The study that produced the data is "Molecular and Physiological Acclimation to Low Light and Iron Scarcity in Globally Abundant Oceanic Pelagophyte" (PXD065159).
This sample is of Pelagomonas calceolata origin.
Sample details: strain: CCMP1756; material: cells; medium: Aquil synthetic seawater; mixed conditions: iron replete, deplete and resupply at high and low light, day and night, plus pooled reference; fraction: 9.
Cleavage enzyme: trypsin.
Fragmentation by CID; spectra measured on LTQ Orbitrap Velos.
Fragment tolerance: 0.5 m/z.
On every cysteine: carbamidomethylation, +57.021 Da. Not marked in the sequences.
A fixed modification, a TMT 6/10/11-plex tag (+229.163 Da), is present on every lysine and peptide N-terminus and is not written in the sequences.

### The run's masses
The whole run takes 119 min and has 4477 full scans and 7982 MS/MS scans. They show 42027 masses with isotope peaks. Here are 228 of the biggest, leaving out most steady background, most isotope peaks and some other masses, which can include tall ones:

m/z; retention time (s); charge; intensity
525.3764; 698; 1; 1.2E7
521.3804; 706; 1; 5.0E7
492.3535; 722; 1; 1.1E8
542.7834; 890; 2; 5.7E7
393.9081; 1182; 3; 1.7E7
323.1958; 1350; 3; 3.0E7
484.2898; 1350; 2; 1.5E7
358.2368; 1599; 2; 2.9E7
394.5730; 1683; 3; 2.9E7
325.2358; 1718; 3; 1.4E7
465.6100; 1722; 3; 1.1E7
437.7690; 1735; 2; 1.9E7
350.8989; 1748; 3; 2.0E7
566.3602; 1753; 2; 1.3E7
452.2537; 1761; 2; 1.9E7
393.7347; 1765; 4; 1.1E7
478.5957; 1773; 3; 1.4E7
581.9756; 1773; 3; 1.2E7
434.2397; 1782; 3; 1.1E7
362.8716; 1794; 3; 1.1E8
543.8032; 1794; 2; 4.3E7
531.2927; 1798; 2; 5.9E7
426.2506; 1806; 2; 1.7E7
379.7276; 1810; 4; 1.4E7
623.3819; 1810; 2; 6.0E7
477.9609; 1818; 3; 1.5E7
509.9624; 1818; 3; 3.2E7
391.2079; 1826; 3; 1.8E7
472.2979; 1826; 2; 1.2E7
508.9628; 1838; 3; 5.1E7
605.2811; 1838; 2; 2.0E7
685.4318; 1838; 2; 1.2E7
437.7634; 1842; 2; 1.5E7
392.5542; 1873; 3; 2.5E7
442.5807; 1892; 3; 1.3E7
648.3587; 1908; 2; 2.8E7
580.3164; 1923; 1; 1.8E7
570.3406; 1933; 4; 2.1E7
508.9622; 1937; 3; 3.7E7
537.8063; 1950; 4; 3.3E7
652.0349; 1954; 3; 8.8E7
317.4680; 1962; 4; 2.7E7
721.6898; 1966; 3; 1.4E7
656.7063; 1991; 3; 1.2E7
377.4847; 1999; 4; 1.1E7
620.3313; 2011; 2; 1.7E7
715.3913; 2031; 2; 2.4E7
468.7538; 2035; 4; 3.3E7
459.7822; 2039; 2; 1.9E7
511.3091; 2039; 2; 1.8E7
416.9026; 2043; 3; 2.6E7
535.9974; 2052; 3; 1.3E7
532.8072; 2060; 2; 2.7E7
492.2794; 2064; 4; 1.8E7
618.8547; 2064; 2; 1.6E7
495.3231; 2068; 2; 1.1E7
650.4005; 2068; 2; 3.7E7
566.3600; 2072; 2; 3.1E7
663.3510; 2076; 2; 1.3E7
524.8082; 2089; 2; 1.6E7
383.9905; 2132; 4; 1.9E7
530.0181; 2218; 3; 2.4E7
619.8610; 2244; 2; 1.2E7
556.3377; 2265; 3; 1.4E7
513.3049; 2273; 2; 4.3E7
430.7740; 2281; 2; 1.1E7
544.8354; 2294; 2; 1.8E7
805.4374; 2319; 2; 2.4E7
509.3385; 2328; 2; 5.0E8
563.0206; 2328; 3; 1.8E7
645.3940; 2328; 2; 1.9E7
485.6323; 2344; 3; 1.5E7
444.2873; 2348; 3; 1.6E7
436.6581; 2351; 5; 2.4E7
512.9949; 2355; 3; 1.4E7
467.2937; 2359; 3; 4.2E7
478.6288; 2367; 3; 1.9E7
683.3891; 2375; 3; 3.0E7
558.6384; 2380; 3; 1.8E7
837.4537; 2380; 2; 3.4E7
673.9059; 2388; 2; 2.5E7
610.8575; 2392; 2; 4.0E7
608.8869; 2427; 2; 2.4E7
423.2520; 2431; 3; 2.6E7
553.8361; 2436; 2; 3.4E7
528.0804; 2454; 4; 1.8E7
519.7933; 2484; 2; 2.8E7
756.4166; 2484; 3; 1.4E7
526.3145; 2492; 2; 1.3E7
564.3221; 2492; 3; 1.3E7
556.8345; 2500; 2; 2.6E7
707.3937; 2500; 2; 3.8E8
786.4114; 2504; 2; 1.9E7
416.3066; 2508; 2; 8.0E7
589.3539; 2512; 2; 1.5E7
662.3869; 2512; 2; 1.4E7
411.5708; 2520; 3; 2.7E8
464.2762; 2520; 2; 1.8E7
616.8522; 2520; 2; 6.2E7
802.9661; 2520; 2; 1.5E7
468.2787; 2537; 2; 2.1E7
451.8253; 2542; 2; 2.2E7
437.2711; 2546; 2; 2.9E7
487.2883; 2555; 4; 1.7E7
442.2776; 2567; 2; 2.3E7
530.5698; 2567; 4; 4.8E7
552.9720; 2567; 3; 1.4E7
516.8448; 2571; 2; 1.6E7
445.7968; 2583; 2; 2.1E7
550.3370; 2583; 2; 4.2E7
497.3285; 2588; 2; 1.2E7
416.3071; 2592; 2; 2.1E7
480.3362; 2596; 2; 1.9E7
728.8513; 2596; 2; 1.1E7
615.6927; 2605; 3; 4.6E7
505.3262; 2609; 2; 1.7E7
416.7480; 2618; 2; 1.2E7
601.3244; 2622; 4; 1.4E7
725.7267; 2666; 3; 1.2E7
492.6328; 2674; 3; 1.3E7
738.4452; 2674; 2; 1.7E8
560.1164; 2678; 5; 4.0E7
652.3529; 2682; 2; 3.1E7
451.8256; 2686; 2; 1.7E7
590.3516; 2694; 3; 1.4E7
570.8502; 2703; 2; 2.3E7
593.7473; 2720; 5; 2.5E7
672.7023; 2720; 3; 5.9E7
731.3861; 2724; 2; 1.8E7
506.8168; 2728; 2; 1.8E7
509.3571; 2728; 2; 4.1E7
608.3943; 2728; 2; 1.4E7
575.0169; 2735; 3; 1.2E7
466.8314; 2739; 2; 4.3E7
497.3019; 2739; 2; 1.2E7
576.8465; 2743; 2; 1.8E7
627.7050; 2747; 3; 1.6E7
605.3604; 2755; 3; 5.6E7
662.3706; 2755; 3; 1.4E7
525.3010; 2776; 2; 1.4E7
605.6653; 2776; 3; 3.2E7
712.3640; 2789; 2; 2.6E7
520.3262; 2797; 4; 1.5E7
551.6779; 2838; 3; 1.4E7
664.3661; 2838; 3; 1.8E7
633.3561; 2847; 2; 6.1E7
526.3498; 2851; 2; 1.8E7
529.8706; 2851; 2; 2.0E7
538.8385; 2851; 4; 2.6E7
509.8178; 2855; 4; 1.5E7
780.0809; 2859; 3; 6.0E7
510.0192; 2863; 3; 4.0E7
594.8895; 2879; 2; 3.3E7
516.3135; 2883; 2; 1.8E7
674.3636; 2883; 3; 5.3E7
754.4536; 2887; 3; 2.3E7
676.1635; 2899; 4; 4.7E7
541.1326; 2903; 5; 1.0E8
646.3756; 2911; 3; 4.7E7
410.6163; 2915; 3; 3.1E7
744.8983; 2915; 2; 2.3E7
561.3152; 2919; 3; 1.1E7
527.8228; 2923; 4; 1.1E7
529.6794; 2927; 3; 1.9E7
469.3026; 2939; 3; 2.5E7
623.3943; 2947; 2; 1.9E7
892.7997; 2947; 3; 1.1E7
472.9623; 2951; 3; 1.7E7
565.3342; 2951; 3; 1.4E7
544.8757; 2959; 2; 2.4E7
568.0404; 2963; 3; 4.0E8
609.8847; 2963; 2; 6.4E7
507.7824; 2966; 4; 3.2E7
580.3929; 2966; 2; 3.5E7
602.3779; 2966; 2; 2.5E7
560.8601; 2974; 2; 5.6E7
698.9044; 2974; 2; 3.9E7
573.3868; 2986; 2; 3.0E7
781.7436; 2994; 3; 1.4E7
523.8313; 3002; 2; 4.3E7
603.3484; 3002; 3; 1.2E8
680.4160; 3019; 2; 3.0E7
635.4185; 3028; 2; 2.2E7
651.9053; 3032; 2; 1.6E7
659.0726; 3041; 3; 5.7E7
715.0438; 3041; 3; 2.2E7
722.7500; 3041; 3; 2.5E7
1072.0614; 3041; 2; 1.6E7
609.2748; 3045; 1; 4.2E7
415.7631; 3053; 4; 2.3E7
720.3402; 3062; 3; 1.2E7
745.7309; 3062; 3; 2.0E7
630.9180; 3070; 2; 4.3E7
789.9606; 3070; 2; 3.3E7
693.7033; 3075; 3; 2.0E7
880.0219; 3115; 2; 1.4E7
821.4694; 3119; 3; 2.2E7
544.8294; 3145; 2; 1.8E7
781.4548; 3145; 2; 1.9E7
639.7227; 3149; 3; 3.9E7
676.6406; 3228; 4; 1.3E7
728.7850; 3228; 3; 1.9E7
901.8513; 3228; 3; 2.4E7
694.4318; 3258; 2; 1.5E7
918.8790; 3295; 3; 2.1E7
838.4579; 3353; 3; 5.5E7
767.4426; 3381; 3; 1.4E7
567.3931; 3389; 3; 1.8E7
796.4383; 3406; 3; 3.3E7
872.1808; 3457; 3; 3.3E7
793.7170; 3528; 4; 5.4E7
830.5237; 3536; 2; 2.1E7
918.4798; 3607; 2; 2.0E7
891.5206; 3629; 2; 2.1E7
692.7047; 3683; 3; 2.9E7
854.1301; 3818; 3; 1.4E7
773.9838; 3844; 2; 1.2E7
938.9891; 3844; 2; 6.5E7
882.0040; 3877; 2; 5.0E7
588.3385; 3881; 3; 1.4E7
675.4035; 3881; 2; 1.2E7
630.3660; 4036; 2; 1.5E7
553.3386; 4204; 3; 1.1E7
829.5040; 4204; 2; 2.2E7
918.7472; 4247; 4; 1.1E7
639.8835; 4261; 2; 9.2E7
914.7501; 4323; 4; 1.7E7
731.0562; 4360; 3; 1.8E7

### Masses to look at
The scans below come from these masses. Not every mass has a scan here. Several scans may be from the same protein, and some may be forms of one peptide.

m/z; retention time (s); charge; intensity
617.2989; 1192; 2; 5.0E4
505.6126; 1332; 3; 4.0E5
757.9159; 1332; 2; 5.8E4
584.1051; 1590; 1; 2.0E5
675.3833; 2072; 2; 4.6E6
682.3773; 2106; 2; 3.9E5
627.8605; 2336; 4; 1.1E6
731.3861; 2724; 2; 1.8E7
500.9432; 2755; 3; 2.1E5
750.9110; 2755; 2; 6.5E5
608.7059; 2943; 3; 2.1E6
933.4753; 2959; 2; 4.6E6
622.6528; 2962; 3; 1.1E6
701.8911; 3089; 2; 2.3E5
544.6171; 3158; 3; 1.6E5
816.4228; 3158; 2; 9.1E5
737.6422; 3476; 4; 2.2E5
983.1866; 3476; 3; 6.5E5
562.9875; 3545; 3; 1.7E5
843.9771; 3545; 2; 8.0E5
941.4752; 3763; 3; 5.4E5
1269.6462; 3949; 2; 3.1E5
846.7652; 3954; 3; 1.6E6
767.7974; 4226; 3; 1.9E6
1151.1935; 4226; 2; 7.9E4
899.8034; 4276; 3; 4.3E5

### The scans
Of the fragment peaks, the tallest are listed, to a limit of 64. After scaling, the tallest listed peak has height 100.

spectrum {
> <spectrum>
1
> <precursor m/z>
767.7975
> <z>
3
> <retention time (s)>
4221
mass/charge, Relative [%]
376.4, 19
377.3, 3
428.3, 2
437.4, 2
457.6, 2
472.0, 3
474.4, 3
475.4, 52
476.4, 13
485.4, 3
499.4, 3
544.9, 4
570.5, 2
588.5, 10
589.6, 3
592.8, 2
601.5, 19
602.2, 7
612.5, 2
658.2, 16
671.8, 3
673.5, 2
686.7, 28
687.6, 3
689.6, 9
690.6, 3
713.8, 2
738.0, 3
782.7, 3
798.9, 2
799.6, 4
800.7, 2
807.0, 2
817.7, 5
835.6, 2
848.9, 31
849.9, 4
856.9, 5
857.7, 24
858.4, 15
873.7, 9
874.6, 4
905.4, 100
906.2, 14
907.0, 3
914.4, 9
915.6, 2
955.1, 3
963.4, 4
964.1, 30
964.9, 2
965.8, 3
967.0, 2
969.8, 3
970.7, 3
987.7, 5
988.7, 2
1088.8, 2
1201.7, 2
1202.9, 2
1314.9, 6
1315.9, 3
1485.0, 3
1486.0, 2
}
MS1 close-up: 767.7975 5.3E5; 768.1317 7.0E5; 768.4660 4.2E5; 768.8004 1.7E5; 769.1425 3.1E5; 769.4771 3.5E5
Assignments:
* 376.4 = y1 +K
* 475.4 = y2 +V
* 588.5 = y3 +I
* 689.6 = y4 +T
* 817.7 = y5 +Q
* 987.7 = y7 +GL
* 673.5 = b5
* 873.7 = b7 +TV
* 1088.8 = b9 +SQ
* 544.9 = b9++
* 1201.7 = b10 +L
* 601.5 = b10++
* 1314.9 = b11 +I
* 658.2 = b11++
* 686.7 = b12++ +G
* 1485.0 = b13 +L
* 857.7 = b15++ +QT
* 914.4 = b16++ +I
* 964.1 = b17++ +V
* 570.5 = y3-H2O
* 799.6 = y5-H2O
* 969.8 = y7-H2O
* 848.9 = b15-H2O++
* 905.4 = b16-H2O++
* 377.3 = y1 iso1
* 476.4 = y2 iso1
* 589.6 = y3 iso1
* 690.6 = y4 iso1
* 874.6 = b7 iso1
* 988.7 = y7 iso1
* 1315.9 = b11 iso1
* 1486.0 = b13 iso1
Plausible peptides:
* LGDSATVSQLIGLQTIVK | 99%

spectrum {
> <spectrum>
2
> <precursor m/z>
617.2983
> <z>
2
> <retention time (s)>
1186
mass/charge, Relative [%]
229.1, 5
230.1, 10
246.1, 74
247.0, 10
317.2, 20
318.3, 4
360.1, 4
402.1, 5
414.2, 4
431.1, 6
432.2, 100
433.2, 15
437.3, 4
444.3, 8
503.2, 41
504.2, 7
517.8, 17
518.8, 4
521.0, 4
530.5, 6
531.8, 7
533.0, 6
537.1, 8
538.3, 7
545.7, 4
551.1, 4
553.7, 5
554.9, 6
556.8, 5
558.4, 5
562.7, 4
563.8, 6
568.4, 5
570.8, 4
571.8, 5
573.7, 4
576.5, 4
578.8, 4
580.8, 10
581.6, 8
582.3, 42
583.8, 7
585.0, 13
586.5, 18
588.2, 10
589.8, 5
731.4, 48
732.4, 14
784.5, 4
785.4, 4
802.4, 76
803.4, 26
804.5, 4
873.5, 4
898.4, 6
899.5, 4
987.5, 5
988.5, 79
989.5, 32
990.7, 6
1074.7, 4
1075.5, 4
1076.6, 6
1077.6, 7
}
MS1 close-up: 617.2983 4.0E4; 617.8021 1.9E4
Assignments:
* 246.1 = y2 +AR
* 503.2 = y5 +AAD
* 802.4 = y8 +PSD
* 317.2 = b1 +S
* 731.4 = b5
* 873.5 = b7 +AA
* 988.5 = b8 +D
* 229.1 = y2-NH3
* 588.2 = a4
* 432.2 = y4 or b2
* 504.2 = y5 iso1
* 732.4 = b5 iso1
* 803.4 = y8 iso1
* 989.5 = b8 iso1
Plausible peptides:
* SDPSDAADAR | 65%

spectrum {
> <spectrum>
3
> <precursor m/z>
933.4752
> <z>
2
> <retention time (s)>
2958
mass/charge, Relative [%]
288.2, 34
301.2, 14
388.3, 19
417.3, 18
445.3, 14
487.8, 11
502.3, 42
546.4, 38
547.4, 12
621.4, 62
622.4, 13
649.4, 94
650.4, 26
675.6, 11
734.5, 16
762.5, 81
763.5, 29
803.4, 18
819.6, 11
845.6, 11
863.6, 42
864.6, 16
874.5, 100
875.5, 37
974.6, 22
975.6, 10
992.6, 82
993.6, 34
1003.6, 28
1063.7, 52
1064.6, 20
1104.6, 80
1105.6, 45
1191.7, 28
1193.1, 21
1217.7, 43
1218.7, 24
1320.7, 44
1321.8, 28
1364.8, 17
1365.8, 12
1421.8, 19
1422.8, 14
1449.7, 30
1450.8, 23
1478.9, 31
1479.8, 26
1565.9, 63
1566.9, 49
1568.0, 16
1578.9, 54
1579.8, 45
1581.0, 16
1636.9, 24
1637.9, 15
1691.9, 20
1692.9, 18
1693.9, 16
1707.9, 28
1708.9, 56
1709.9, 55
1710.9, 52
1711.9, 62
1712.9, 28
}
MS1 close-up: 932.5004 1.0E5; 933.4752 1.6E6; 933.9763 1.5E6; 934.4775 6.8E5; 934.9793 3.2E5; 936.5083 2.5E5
Assignments:
* 288.2 = y2 +IR
* 417.3 = y3 +E
* 546.4 = y4 +E
* 675.6 = y5 +E
* 803.4 = y6 +Q
* 874.5 = y7 +A
* 1003.6 = y8 +E
* 1104.6 = y9 +T
* 1217.7 = y10 +I
* 1364.8 = y11 +F
* 1421.8 = y12 +G
* 1478.9 = y13 +G
* 1565.9 = y14 +S
* 301.2 = b1 +A
* 388.3 = b2 +S
* 445.3 = b3 +G
* 649.4 = b5 +GF
* 762.5 = b6 +I
* 863.6 = b7 +T
* 992.6 = b8 +E
* 1063.7 = b9 +A
* 1191.7 = b10 +Q
* 1320.7 = b11 +E
* 1449.7 = b12 +E
* 1578.9 = b13 +E
* 1691.9 = b14 +I
* 845.6 = b7-H2O
* 974.6 = b8-H2O
* 621.4 = a5
* 734.5 = a6
* 502.3 = b4 or y8++
* 547.4 = y4 iso1
* 650.4 = b5 iso1
* 763.5 = b6 iso1
* 864.6 = b7 iso1
* 875.5 = y7 iso1
* 975.6 = b8-H2O iso1
* 993.6 = b8 iso1
* 1064.6 = b9 iso1
* 1105.6 = y9 iso1
* 1218.7 = y10 iso1
* 1321.8 = b11 iso1
* 1365.8 = y11 iso1
* 1422.8 = y12 iso1
* 1450.8 = b12 iso1
* 1479.8 = y13 iso1
* 1566.9 = y14 iso1
* 1579.8 = b13 iso1
* 1692.9 = b14 iso1
Plausible peptides:
* ASGGFITEAQEEEIR | 99%

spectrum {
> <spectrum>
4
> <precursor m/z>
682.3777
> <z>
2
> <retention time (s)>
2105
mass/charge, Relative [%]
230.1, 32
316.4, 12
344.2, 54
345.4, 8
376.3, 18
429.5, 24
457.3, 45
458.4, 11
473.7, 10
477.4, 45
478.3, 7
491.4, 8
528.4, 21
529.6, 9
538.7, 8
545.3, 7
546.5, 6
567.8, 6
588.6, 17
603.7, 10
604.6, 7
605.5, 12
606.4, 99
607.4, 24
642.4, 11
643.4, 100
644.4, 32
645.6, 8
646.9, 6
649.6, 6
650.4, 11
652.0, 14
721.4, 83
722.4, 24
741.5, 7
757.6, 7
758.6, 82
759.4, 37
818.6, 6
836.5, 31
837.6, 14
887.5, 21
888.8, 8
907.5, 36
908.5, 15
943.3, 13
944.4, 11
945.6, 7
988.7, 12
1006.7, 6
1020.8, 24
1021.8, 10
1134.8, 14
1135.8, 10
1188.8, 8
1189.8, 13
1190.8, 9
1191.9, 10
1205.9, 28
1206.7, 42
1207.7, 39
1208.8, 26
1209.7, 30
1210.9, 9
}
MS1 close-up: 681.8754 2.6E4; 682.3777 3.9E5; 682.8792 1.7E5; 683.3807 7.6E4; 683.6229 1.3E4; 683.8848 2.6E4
Assignments:
* 376.3 = y1 +K
* 477.4 = y2 +T
* 606.4 = y3 +E
* 721.4 = y4 +D
* 836.5 = y5 +D
* 907.5 = y6 +A
* 344.2 = b1 +N
* 457.3 = b2 +L
* 528.4 = b3 +A
* 643.4 = b4 +D
* 887.5 = b6 +DE
* 741.5 = b5-NH3
* 316.4 = a1
* 458.4 = b2 iso1
* 478.3 = y2 iso1
* 529.6 = b3 iso1
* 607.4 = y3 iso1
* 644.4 = b4 iso1
* 722.4 = y4 iso1
* 837.6 = y5 iso1
* 908.5 = y6 iso1
Plausible peptides:
* NLADDETK | 99%

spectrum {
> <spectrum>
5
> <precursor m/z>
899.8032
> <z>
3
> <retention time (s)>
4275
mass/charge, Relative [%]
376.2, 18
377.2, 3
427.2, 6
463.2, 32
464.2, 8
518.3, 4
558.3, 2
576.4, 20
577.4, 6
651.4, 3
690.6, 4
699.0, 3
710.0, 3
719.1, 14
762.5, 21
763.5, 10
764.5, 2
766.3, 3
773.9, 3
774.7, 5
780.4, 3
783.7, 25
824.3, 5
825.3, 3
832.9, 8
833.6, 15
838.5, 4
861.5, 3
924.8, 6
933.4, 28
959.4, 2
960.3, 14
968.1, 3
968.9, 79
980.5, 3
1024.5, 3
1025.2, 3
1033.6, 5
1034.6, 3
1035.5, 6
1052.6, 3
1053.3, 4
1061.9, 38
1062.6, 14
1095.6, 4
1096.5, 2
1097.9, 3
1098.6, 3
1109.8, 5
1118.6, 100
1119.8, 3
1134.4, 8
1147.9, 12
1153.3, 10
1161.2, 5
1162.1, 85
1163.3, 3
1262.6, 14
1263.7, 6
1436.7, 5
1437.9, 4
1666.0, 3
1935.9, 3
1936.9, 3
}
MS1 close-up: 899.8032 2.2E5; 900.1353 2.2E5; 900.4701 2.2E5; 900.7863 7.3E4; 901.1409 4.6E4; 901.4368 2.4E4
Assignments:
* 376.2 = y1 +K
* 463.2 = y2 +S
* 576.4 = y3 +L
* 762.5 = y4 +W
* 833.6 = y5 +A
* 1033.6 = y7 +EA
* 766.3 = b6
* 980.5 = b8 +LT
* 1095.6 = b9 +D
* 783.7 = b14++
* 832.9 = b15++ +V
* 933.4 = b17++ +EA
* 1935.9 = b18 +A
* 968.9 = b18++
* 1061.9 = b19++ +W
* 861.5 = b7-H2O
* 1052.6 = b19-H2O++
* 377.2 = y1 iso1
* 464.2 = y2 iso1
* 577.4 = y3 iso1
* 763.5 = y4 iso1
* 1034.6 = y7 iso1
* 1096.5 = b9 iso1
* 1936.9 = b18 iso1
Plausible peptides:
* STSSSSLTDN(+0.98)GLNAVEAAWLSK | 65%
* STSSSSLTDNGLN(+0.98)AVEAAWLSK | 15%

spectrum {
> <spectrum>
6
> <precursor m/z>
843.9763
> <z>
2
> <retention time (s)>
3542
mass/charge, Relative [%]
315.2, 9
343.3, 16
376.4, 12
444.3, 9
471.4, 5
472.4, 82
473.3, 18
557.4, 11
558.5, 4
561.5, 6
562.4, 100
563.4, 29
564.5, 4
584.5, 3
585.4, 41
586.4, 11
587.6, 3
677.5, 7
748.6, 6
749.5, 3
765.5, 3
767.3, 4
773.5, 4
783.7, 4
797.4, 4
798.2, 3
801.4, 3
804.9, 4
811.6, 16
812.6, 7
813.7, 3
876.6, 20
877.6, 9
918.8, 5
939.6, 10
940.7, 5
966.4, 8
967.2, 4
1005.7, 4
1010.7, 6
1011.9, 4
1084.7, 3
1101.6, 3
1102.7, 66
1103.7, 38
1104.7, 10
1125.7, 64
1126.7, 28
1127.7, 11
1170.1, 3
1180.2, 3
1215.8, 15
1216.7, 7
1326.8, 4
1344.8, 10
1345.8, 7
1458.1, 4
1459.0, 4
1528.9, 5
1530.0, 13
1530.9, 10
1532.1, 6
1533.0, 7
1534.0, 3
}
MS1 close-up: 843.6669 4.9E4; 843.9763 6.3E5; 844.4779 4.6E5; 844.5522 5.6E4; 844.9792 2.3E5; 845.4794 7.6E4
Assignments:
* 376.4 = y1 +K
* 562.4 = y2 +W
* 677.5 = y3 +D
* 748.6 = y4 +A
* 876.6 = y6 +GA
* 1005.7 = y7 +E
* 1102.7 = y8 +P
* 1215.8 = y9 +L
* 1344.8 = y10 +E
* 343.3 = b1 +I
* 472.4 = b2 +E
* 585.4 = b3 +L
* 811.6 = b5 +PE
* 939.6 = b7 +GA
* 1010.7 = b8 +A
* 1125.7 = b9 +D
* 801.4 = y5-H2O
* 1084.7 = y8-H2O
* 1326.8 = y10-H2O
* 315.2 = a1
* 444.3 = a2
* 557.4 = a3
* 473.3 = b2 iso1
* 563.4 = y2 iso1
* 586.4 = b3 iso1
* 749.5 = y4 iso1
* 812.6 = b5 iso1
* 877.6 = y6 iso1
* 940.7 = b7 iso1
* 1011.9 = b8 iso1
* 1103.7 = y8 iso1
* 1126.7 = b9 iso1
* 1216.7 = y9 iso1
* 1345.8 = y10 iso1
Plausible peptides:
* IELPEGAADWK | 99%

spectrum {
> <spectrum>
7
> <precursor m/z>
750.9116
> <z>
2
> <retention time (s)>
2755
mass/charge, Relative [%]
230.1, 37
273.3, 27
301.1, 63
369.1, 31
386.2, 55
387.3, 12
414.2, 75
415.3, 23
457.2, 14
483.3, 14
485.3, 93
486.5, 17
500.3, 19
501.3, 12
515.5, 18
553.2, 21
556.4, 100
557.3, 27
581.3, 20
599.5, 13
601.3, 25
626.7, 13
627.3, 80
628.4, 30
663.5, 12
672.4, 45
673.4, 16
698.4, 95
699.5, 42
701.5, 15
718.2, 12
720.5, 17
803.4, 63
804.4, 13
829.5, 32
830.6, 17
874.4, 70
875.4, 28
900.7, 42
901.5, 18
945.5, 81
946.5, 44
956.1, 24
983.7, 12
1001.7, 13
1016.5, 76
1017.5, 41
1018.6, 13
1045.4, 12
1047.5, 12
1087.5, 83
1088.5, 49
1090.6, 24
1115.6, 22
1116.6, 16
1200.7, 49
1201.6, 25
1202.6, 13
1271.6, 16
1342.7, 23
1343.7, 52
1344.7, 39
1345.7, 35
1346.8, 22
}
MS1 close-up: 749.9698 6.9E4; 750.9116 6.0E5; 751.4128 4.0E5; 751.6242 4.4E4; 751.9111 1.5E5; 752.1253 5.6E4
Assignments:
* 386.2 = y4
* 500.3 = y5 +N
* 601.3 = y6 +T
* 672.4 = y7 +A
* 803.4 = y8 +M
* 874.4 = y9 +A
* 945.5 = y10 +A
* 1016.5 = y11 +A
* 1087.5 = y12 +A
* 1200.7 = y13 +L
* 301.1 = b1 +A
* 414.2 = b2 +L
* 485.3 = b3 +A
* 556.4 = b4 +A
* 627.3 = b5 +A
* 698.4 = b6 +A
* 829.5 = b7 +M
* 900.7 = b8 +A
* 1001.7 = b9 +T
* 1115.6 = b10 +N
* 483.3 = y5-NH3
* 273.3 = a1
* 457.2 = a3
* 599.5 = a5
* 387.3 = y4 iso1
* 415.3 = b2 iso1
* 486.5 = b3 iso1
* 557.3 = b4 iso1
* 628.4 = b5 iso1
* 673.4 = y7 iso1
* 699.5 = b6 iso1
* 804.4 = y8 iso1
* 830.6 = b7 iso1
* 875.4 = y9 iso1
* 901.5 = b8 iso1
* 946.5 = y10 iso1
* 1017.5 = y11 iso1
* 1088.5 = y12 iso1
* 1116.6 = b10 iso1
* 1201.6 = y13 iso1
Plausible peptides:
* ALAAAAMATNPGGR | 99%

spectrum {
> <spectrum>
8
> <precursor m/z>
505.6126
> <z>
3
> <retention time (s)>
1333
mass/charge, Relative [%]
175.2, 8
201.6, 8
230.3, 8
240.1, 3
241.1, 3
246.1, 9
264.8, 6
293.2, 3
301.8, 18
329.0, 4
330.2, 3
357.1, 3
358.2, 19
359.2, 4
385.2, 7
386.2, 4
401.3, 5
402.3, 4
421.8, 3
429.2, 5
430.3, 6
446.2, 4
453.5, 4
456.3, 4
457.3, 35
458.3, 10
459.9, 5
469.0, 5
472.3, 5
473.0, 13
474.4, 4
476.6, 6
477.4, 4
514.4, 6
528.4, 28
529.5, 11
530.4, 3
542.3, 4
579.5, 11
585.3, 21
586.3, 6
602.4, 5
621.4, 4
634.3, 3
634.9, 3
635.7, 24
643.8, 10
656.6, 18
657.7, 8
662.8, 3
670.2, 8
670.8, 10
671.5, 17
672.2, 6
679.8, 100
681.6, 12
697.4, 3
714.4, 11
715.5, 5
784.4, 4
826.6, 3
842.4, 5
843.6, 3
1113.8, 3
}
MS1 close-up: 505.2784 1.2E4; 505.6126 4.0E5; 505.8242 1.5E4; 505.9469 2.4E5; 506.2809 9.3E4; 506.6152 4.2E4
Assignments:
* 175.2 = y1 +R
* 246.1 = y2 +A
* 602.4 = y5 +AER
* 301.8 = y5++
* 430.3 = y7++ +QE
* 579.5 = y10++ +VAQ
* 358.2 = b1 +Q
* 528.4 = b3 +VA
* 784.4 = b5 +QQ
* 635.7 = b9++
* 670.8 = b10++ +A
* 385.2 = y3-NH3
* 585.3 = y5-NH3
* 714.4 = y6-NH3
* 842.4 = y7-NH3
* 457.3 = b2 or b6++
* 359.2 = b1 iso1
* 529.5 = b3 iso1
* 586.3 = y5-NH3 iso1
* 715.5 = y6-NH3 iso1
* 843.6 = y7-NH3 iso1
Plausible peptides:
* QVAQQEAERAR | 99%

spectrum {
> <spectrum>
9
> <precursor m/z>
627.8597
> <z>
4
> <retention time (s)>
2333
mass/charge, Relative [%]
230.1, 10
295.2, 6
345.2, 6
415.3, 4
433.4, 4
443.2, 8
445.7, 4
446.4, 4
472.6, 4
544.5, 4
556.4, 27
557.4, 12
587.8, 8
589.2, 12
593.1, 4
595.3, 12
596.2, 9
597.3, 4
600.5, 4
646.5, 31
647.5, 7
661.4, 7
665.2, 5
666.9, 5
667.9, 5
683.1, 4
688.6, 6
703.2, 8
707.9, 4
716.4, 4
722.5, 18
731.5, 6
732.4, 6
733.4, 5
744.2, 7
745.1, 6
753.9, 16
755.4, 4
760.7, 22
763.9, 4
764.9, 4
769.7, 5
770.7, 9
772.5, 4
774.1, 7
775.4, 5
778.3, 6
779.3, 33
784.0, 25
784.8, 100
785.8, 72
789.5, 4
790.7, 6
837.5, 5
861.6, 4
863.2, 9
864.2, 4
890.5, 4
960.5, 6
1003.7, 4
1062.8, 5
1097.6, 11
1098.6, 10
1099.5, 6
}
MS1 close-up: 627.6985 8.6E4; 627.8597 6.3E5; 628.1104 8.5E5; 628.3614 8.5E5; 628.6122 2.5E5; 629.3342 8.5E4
Assignments:
* 789.5 = y5
* 890.5 = y6 +T
* 1003.7 = y7 +I
* 666.9 = y10++ +DIT
* 722.5 = y17+++
* 345.2 = b1 +D
* 446.4 = b2 +T
* 661.4 = b5 +ASG
* 646.5 = b9++
* 703.2 = b10++ +I
* 960.5 = b15++
* 589.2 = b8++ or y3
Plausible peptides:
* DTASGASKDITITAEKGR | 95%

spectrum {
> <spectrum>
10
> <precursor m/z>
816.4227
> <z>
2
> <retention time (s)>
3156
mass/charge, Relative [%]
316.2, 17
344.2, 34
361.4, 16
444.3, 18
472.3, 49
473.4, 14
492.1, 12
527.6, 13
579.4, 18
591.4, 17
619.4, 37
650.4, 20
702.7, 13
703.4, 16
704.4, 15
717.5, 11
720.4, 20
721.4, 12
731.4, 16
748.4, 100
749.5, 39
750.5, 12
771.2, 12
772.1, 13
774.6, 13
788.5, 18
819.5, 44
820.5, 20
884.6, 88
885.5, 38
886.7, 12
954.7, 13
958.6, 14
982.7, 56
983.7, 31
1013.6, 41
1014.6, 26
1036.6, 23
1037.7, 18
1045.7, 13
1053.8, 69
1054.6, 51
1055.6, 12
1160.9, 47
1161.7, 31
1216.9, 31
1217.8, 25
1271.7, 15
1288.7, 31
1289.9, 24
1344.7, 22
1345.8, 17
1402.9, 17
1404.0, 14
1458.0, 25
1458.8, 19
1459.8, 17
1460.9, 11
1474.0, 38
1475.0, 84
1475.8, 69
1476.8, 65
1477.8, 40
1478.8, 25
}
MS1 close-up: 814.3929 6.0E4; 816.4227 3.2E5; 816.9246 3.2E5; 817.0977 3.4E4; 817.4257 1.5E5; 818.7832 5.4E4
Assignments:
* 579.4 = y4
* 650.4 = y5 +A
* 884.6 = y7 +AY
* 1013.6 = y8 +E
* 1160.9 = y9 +F
* 1288.7 = y10 +Q
* 344.2 = b1 +N
* 472.3 = b2 +Q
* 619.4 = b3 +F
* 748.4 = b4 +E
* 819.5 = b5 +A
* 982.7 = b6 +Y
* 1053.8 = b7 +A
* 1216.9 = b8 +Y
* 1344.7 = b9 +Q
* 1271.7 = y10-NH3
* 731.4 = b4-NH3
* 1036.6 = b7-NH3
* 316.2 = a1
* 444.3 = a2
* 591.4 = a3
* 720.4 = a4
* 473.4 = b2 iso1
* 749.5 = b4 iso1
* 820.5 = b5 iso1
* 885.5 = y7 iso1
* 983.7 = b6 iso1
* 1014.6 = y8 iso1
* 1037.7 = b7-NH3 iso1
* 1161.7 = y9 iso1
* 1217.8 = b8 iso1
* 1289.9 = y10 iso1
* 1345.8 = b9 iso1
Plausible peptides:
* NQFEAYAYQLR | 99%

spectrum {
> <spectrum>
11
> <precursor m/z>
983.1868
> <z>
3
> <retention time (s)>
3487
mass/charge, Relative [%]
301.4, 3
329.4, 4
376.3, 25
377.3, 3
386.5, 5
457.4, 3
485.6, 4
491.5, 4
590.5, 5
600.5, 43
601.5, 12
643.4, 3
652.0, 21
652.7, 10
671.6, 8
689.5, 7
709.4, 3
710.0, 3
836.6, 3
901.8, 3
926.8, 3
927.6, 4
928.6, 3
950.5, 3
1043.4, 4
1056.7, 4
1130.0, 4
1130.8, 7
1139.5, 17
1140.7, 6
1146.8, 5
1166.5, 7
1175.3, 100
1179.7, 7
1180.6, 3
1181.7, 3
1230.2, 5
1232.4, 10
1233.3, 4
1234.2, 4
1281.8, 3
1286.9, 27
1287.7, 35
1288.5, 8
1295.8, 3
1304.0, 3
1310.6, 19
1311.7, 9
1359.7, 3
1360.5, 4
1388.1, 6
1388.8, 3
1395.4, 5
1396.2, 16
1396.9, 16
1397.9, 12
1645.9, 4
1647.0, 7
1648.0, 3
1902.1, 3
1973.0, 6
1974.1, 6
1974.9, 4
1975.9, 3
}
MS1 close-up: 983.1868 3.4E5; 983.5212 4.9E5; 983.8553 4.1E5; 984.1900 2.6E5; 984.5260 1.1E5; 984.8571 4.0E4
Assignments:
* 376.3 = y1 +K
* 491.5 = y2 +D
* 590.5 = y3 +V
* 689.5 = y4 +V
* 836.6 = y5 +F
* 1146.8 = y7 +FY
* 652.0 = y8++ +R
* 709.4 = y9++ +D
* 1139.5 = y18++
* 1232.4 = y20++ +DA
* 1281.8 = y21++ +V
* 1310.6 = y22++ +G
* 329.4 = b1 +V
* 386.5 = b2 +G
* 926.8 = b8
* 1645.9 = b15
* 1056.7 = b18++ +RFY
* 1179.7 = b20++ +FV
* 1286.9 = b22++ +VD
* 301.4 = a1
* 457.4 = a3
* 600.5 = b4 or b11++
* 671.6 = b5 or y4-H2O
* 377.3 = y1 iso1
Plausible peptides:
* VGVDAPSATTATTEDRFYFVVDK | 99%

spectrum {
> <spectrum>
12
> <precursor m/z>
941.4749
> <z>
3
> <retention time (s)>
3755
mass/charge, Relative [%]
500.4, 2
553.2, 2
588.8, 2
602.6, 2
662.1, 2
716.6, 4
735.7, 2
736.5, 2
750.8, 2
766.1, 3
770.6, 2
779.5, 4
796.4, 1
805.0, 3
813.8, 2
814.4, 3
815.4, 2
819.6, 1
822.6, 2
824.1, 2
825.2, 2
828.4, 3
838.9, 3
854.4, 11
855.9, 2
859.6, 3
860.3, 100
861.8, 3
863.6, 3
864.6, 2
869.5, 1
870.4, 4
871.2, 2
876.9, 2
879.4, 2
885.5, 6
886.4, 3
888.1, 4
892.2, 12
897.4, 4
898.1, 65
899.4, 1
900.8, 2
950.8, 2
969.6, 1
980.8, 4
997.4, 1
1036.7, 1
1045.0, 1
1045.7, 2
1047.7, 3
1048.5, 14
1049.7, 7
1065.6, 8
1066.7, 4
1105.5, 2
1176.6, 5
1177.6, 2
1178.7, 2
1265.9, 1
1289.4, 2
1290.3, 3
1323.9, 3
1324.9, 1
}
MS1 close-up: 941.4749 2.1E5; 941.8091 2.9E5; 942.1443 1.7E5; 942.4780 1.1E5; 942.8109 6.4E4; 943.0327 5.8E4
Assignments:
* 602.6 = y3 +KLI
* 716.6 = y4 +N
* 863.6 = y5 +F
* 1065.6 = y7 +DS
* 859.6 = y13++
* 888.1 = y14++ +G
* 500.4 = b3 +QAA
* 814.4 = b6 +AQD
* 885.5 = b7 +A
* 1048.5 = b8 +Y
* 1105.5 = b9 +G
* 1176.6 = b10 +A
* 779.5 = b13++ +M(+15.99)M(+15.99)S
* 1047.7 = y7-H2O
* 870.4 = b15-H2O++
* 815.4 = b6 iso1
* 864.6 = y5 iso1
* 886.4 = b7 iso1
* 1049.7 = b8 iso1
* 1066.7 = y7 iso1
* 1177.6 = b10 iso1
Plausible peptides:
* QAAAQDAYGAM(+15.99)M(+15.99)SSLDSFNKLI | 99%

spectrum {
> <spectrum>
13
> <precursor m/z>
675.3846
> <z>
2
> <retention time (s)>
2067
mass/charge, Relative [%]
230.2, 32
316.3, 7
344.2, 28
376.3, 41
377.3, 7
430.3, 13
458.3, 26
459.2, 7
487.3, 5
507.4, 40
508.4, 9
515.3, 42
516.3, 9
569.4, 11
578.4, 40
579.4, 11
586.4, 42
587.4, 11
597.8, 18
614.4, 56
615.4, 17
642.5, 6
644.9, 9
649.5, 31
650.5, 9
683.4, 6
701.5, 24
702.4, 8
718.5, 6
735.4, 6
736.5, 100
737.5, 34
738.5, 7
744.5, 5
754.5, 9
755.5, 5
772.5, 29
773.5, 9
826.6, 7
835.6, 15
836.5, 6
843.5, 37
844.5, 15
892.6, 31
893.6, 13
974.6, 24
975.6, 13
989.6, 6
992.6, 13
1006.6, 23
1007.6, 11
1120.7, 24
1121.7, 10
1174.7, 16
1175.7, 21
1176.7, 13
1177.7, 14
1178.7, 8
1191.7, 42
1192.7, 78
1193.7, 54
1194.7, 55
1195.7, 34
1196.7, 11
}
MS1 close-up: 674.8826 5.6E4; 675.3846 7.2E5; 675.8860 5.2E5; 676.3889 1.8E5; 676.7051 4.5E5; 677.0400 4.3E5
Assignments:
* 376.3 = y1 +K
* 507.4 = y2 +M
* 578.4 = y3 +A
* 649.5 = y4 +A
* 736.5 = y5 +S
* 835.6 = y6 +V
* 892.6 = y7 +G
* 1006.6 = y8 +N
* 344.2 = b1 +N
* 458.3 = b2 +N
* 515.3 = b3 +G
* 614.4 = b4 +V
* 701.5 = b5 +S
* 772.5 = b6 +A
* 843.5 = b7 +A
* 974.6 = b8 +M
* 718.5 = y5-H2O
* 989.6 = y8-NH3
* 683.4 = b5-H2O
* 754.5 = b6-H2O
* 826.6 = b7-NH3
* 316.3 = a1
* 430.3 = a2
* 487.3 = a3
* 744.5 = a6
* 377.3 = y1 iso1
* 459.2 = b2 iso1
* 508.4 = y2 iso1
* 516.3 = b3 iso1
* 579.4 = y3 iso1
* 615.4 = b4 iso1
* 650.5 = y4 iso1
* 702.4 = b5 iso1
* 737.5 = y5 iso1
* 773.5 = b6 iso1
* 836.5 = y6 iso1
* 844.5 = b7 iso1
* 893.6 = y7 iso1
* 975.6 = b8 iso1
* 1007.6 = y8 iso1
Plausible peptides:
* NNGVSAAMK | 99%

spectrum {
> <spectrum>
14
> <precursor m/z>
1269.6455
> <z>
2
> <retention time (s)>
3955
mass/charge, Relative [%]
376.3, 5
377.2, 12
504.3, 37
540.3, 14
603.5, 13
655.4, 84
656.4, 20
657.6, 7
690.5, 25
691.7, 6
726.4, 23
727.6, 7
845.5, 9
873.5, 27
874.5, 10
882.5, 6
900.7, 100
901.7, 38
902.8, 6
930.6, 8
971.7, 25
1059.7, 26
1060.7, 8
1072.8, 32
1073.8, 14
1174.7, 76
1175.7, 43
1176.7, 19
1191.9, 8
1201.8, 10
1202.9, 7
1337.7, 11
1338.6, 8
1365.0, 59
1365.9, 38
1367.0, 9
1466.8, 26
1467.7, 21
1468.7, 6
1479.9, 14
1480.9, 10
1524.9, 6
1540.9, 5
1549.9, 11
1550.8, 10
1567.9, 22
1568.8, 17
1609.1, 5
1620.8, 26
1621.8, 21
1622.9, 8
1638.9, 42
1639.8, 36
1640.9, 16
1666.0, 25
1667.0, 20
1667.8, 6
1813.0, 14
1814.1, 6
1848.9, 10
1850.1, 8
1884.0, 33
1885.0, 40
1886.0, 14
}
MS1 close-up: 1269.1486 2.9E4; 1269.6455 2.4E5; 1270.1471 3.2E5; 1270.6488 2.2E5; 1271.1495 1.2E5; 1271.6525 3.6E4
Assignments:
* 376.3 = y1 +K
* 504.3 = y3 +GA
* 603.5 = y4 +V
* 690.5 = y5 +S
* 900.7 = y7 +PL
* 971.7 = y8 +A
* 1072.8 = y9 +T
* 1201.8 = y10 +E
* 1365.0 = y11 +Y
* 1479.9 = y12 +D
* 1609.1 = y13 +E
* 1666.0 = y14 +G
* 1813.0 = y15 +F
* 1884.0 = y16 +A
* 540.3 = b2 +FY
* 655.4 = b3 +D
* 726.4 = b4 +A
* 873.5 = b5 +F
* 930.6 = b6 +G
* 1059.7 = b7 +E
* 1174.7 = b8 +D
* 1337.7 = b9 +Y
* 1466.8 = b10 +E
* 1567.9 = b11 +T
* 1638.9 = b12 +A
* 1848.9 = b14 +PL
* 882.5 = y7-H2O
* 1620.8 = b12-H2O
* 845.5 = a5
* 656.4 = b3 iso1
* 727.6 = b4 iso1
* 874.5 = b5 iso1
* 901.7 = y7 iso1
* 1060.7 = b7 iso1
* 1073.8 = y9 iso1
* 1175.7 = b8 iso1
* 1202.9 = y10 iso1
* 1338.6 = b9 iso1
* 1365.9 = y11 iso1
* 1467.7 = b10 iso1
* 1480.9 = y12 iso1
* 1568.8 = b11 iso1
* 1621.8 = b12-H2O iso1
* 1639.8 = b12 iso1
* 1667.0 = y14 iso1
* 1814.1 = y15 iso1
* 1850.1 = b14 iso1
* 1885.0 = y16 iso1
Plausible peptides:
* FYDAFGEDYETAPLSVGAK | 99%

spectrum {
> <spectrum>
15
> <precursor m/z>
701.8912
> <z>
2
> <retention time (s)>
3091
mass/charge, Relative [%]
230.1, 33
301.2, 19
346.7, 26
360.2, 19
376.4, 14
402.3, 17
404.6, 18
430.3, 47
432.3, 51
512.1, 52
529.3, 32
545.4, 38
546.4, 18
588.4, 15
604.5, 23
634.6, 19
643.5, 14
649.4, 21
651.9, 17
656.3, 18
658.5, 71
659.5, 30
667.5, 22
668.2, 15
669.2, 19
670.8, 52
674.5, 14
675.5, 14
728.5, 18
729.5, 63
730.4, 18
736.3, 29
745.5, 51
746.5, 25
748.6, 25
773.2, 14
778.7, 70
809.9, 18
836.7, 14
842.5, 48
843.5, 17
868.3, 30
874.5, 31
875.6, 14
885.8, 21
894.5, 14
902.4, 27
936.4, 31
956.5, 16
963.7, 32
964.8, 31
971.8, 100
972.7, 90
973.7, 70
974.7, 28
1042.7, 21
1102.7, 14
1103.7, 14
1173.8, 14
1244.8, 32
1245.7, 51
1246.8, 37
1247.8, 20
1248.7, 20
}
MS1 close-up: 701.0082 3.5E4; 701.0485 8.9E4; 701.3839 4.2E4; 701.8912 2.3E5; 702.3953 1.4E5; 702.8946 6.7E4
Assignments:
* 432.3 = y4
* 674.5 = y6 +LE
* 745.5 = y7 +A
* 874.5 = y8 +E
* 1102.7 = y10 +EV
* 301.2 = b1 +A
* 430.3 = b2 +E
* 529.3 = b3 +V
* 658.5 = b4 +E
* 729.5 = b5 +A
* 842.5 = b6 +L
* 1042.7 = b8 +EA
* 402.3 = a2
* 659.5 = b4 iso1
* 730.4 = b5 iso1
* 746.5 = y7 iso1
* 843.5 = b6 iso1
* 875.6 = y8 iso1
Plausible peptides:
* AEVEALEASVR | 99%

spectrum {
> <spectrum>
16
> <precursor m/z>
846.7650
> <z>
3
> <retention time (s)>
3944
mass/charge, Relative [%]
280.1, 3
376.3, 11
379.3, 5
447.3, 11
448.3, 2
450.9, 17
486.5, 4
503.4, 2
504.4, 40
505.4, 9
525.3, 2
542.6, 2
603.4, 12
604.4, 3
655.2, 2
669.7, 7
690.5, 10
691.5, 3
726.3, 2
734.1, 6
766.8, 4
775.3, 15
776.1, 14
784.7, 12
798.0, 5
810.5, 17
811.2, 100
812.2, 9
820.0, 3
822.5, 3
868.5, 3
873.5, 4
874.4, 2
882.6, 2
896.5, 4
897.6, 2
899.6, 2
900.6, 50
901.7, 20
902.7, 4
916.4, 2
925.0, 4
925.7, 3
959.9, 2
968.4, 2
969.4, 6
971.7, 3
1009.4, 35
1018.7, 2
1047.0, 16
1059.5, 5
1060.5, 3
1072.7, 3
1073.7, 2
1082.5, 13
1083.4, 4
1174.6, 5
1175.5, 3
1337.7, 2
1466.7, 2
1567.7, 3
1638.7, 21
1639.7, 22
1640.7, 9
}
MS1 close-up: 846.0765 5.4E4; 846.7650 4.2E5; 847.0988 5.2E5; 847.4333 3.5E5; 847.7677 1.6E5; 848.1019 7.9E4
The same neutral mass as scan 14, at another charge and at about the same time. Shared peaks include scan 14's b12, y1, y3, y4, y5, y7, y8 and y9.
Assignments:
* 376.3 = y1 +K
* 447.3 = y2 +A
* 504.4 = y3 +G
* 603.4 = y4 +V
* 690.5 = y5 +S
* 900.6 = y7 +PL
* 450.9 = y7++
* 971.7 = y8 +A
* 1072.7 = y9 +T
* 726.3 = b4
* 873.5 = b5 +F
* 1059.5 = b7 +GE
* 1174.6 = b8 +D
* 1337.7 = b9 +Y
* 1466.7 = b10 +E
* 1567.7 = b11 +T
* 784.7 = b11++
* 1638.7 = b12 +A
* 820.0 = b12++
* 868.5 = b13++ +P
* 925.0 = b14++ +L
* 1082.5 = b18++
* 882.6 = y7-H2O
* 775.3 = b11-H2O++
* 811.2 = b12-H2O++
* 1009.4 = b16-H2O++
* 448.3 = y2 iso1
* 505.4 = y3 iso1
* 604.4 = y4 iso1
* 691.5 = y5 iso1
* 874.4 = b5 iso1
* 901.7 = y7 iso1
* 1060.5 = b7 iso1
* 1073.7 = y9 iso1
* 1175.5 = b8 iso1
* 1639.7 = b12 iso1
Plausible peptides:
* FYDAFGEDYETAPLSVGAK | 99%

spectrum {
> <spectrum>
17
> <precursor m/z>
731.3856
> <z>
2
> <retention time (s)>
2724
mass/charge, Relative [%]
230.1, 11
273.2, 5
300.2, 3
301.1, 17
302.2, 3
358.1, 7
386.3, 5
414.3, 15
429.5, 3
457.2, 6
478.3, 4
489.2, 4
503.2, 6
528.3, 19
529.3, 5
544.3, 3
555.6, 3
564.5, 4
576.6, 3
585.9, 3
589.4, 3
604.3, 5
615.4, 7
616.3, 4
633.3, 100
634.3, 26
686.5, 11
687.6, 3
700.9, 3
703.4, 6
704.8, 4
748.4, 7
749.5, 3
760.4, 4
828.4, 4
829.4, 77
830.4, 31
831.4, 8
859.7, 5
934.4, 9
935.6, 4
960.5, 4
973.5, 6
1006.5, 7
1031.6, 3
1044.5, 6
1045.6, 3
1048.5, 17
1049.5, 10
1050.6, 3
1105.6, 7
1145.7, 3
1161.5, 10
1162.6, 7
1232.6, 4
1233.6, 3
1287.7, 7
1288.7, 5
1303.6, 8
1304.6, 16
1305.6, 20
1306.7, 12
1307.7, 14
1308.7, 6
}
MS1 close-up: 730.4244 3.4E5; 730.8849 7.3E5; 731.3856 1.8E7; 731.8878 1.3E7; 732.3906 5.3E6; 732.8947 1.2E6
Assignments:
* 489.2 = y5
* 633.3 = y7 +GS
* 748.4 = y8 +D
* 934.4 = y9 +W
* 1048.5 = y10 +N
* 1161.5 = y11 +I
* 301.1 = b1 +A
* 414.3 = b2 +I
* 528.3 = b3 +N
* 829.4 = b5 +WD
* 973.5 = b7 +GS
* 1044.5 = b8 +A
* 1287.7 = b11 +TAA
* 300.2 = y3-NH3
* 615.4 = y7-H2O
* 273.2 = a1
* 386.3 = a2
* 686.5 = a4
* 529.3 = b3 iso1
* 634.3 = y7 iso1
* 749.5 = y8 iso1
* 830.4 = b5 iso1
* 935.6 = y9 iso1
* 1045.6 = b8 iso1
* 1049.5 = y10 iso1
* 1162.6 = y11 iso1
* 1288.7 = b11 iso1
Plausible peptides:
* AINWDGSATAAR | 99%

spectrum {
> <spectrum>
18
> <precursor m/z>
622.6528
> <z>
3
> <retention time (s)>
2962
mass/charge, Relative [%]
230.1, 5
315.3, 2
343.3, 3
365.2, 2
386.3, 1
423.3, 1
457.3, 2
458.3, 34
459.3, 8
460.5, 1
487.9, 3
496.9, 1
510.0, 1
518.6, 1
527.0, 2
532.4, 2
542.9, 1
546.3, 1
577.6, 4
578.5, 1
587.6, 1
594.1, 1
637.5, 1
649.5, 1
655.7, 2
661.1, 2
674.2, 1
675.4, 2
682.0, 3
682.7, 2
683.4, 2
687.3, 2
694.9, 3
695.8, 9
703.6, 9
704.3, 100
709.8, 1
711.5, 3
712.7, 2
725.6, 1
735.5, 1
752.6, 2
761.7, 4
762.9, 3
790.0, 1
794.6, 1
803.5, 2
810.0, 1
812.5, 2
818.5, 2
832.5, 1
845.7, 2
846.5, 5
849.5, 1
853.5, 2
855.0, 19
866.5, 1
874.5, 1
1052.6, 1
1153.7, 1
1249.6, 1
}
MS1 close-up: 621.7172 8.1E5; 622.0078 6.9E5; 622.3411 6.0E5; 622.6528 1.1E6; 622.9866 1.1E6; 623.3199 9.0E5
Assignments:
* 711.5 = y12++
* 661.1 = b11++
* 846.5 = b14++ +EEI
* 487.9 = b8-H2O++
Plausible peptides:
* ASGGFITEAQEEEIR | 90%

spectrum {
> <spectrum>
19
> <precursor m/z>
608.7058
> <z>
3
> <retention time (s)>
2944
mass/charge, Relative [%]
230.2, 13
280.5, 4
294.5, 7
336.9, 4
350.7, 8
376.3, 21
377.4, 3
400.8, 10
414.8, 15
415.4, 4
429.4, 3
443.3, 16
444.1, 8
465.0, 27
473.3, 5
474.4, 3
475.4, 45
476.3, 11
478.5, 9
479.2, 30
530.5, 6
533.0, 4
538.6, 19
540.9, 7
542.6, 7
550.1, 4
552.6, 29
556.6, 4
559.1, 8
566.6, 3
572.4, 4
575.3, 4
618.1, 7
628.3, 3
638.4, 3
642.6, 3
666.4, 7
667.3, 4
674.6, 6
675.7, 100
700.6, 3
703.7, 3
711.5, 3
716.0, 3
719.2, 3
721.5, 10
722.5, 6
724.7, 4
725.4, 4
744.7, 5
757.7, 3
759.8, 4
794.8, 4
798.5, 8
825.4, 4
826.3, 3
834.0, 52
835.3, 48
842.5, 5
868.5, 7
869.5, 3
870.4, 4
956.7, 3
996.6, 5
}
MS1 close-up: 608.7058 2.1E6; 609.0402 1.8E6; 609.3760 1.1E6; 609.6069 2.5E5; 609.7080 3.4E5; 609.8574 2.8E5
Assignments:
* 376.3 = y1 +K
* 475.4 = y2 +V
* 721.5 = y4 +MD
* 996.6 = y7 +GAF
* 700.6 = b2 +KI
* 414.8 = b3++ +Q
* 443.3 = b4++ +G
* 956.7 = b5 +A
* 479.2 = b5++
* 552.6 = b6++ +F
* 618.1 = b7++ +M
* 675.7 = b8++ +D
* 572.4 = y3-H2O
* 377.4 = y1 iso1
* 476.3 = y2 iso1
* 722.5 = y4 iso1
Plausible peptides:
* KIQGAFMDVK | 99%

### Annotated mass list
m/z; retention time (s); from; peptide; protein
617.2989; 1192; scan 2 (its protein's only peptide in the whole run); SDPSDAADAR (uncertain); C3H1-type domain-containing protein (A0A8J2SVM9), if the peptide is right (rests on one peptide)
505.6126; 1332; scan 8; QVAQQEAERAR; Prohibitin (A0A7S3ZNB9)
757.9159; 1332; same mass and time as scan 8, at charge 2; QVAQQEAERAR; Prohibitin (A0A7S3ZNB9)
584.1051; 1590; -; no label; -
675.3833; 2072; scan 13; NNGVSAAMK; RING-type domain-containing protein (A0A8J2WZU0)
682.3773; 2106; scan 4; NLADDETK; Prohibitin (A0A7S3ZNB9)
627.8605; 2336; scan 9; DTASGASKDITITAEKGR; Heat shock protein 70 (A0A7S4E4E2)
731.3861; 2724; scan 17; AINWDGSATAAR; EGF-like domain-containing protein (A0A8J2SA68)
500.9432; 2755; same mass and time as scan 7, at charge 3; ALAAAAMATNPGGR; Ubiquitin-like 1-activating enzyme E1A (A0A8J2T0A4)
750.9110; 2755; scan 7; ALAAAAMATNPGGR; Ubiquitin-like 1-activating enzyme E1A (A0A8J2T0A4)
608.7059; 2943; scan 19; KIQGAFMDVK; RING-type domain-containing protein (A0A8J2WZU0)
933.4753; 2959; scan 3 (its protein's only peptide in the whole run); ASGGFITEAQEEEIR; Uncharacterized protein (A0A7S3ZZD4) (rests on one peptide)
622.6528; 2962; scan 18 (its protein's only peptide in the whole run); ASGGFITEAQEEEIR; Uncharacterized protein (A0A7S3ZZD4) (rests on one peptide)
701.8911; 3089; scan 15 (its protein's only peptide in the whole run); AEVEALEASVR; CCR4-NOT transcription complex subunit 3 (A0A8J2SF95) (rests on one peptide)
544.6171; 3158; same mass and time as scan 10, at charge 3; NQFEAYAYQLR; Heat shock protein 70 (A0A7S4E4E2)
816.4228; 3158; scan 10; NQFEAYAYQLR; Heat shock protein 70 (A0A7S4E4E2)
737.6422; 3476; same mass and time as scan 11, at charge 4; VGVDAPSATTATTEDRFYFVVDK; EGF-like domain-containing protein (A0A8J2SA68)
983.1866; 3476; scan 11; VGVDAPSATTATTEDRFYFVVDK; EGF-like domain-containing protein (A0A8J2SA68)
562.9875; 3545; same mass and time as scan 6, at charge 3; IELPEGAADWK; Ubiquitin-like 1-activating enzyme E1A (A0A8J2T0A4)
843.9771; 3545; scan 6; IELPEGAADWK; Ubiquitin-like 1-activating enzyme E1A (A0A8J2T0A4)
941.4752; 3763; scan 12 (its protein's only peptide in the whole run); QAAAQDAYGAM(+15.99)M(+15.99)SSLDSFNKLI; Uncharacterized protein (A0A7S3ZIZ9) (rests on one peptide)
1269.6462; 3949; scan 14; FYDAFGEDYETAPLSVGAK; EGF-like domain-containing protein (A0A8J2SA68)
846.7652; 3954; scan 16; FYDAFGEDYETAPLSVGAK; EGF-like domain-containing protein (A0A8J2SA68)
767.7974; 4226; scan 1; LGDSATVSQLIGLQTIVK; EGF-like domain-containing protein (A0A8J2SA68)
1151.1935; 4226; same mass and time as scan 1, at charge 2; LGDSATVSQLIGLQTIVK; EGF-like domain-containing protein (A0A8J2SA68)
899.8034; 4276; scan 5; STSSSSLTDN(+0.98)GLNAVEAAWLSK (site uncertain); EGF-like domain-containing protein (A0A8J2SA68)

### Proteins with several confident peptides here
- Scans 1, 5, 11, 14, 16 and 17: 5 peptides of EGF-like domain-containing protein (PECAL_1P08530, A0A8J2SA68). These scans cover residues 259-277 and 611-685 of its 730 residues.
- Scans 4 and 8: 2 peptides of Prohibitin (PCAL00307_LOCUS4047, A0A7S3ZNB9). These scans cover residues 224-234 and 310-317 of its 325 residues.
- Scans 6 and 7: 2 peptides of Ubiquitin-like 1-activating enzyme E1A (PECAL_6P05770, A0A8J2T0A4). These scans cover residues 536-549 and 1069-1079 of its 1243 residues.
- Scans 9 and 10: 2 peptides of Heat shock protein 70 (PCAL00307_LOCUS4930, A0A7S4E4E2). These scans cover residues 538-555 and 586-596 of its 683 residues.
- Scans 13 and 19: 2 peptides of RING-type domain-containing protein (PECAL_4P23710, A0A8J2WZU0). These scans cover residues 1026-1044 of its 1061 residues.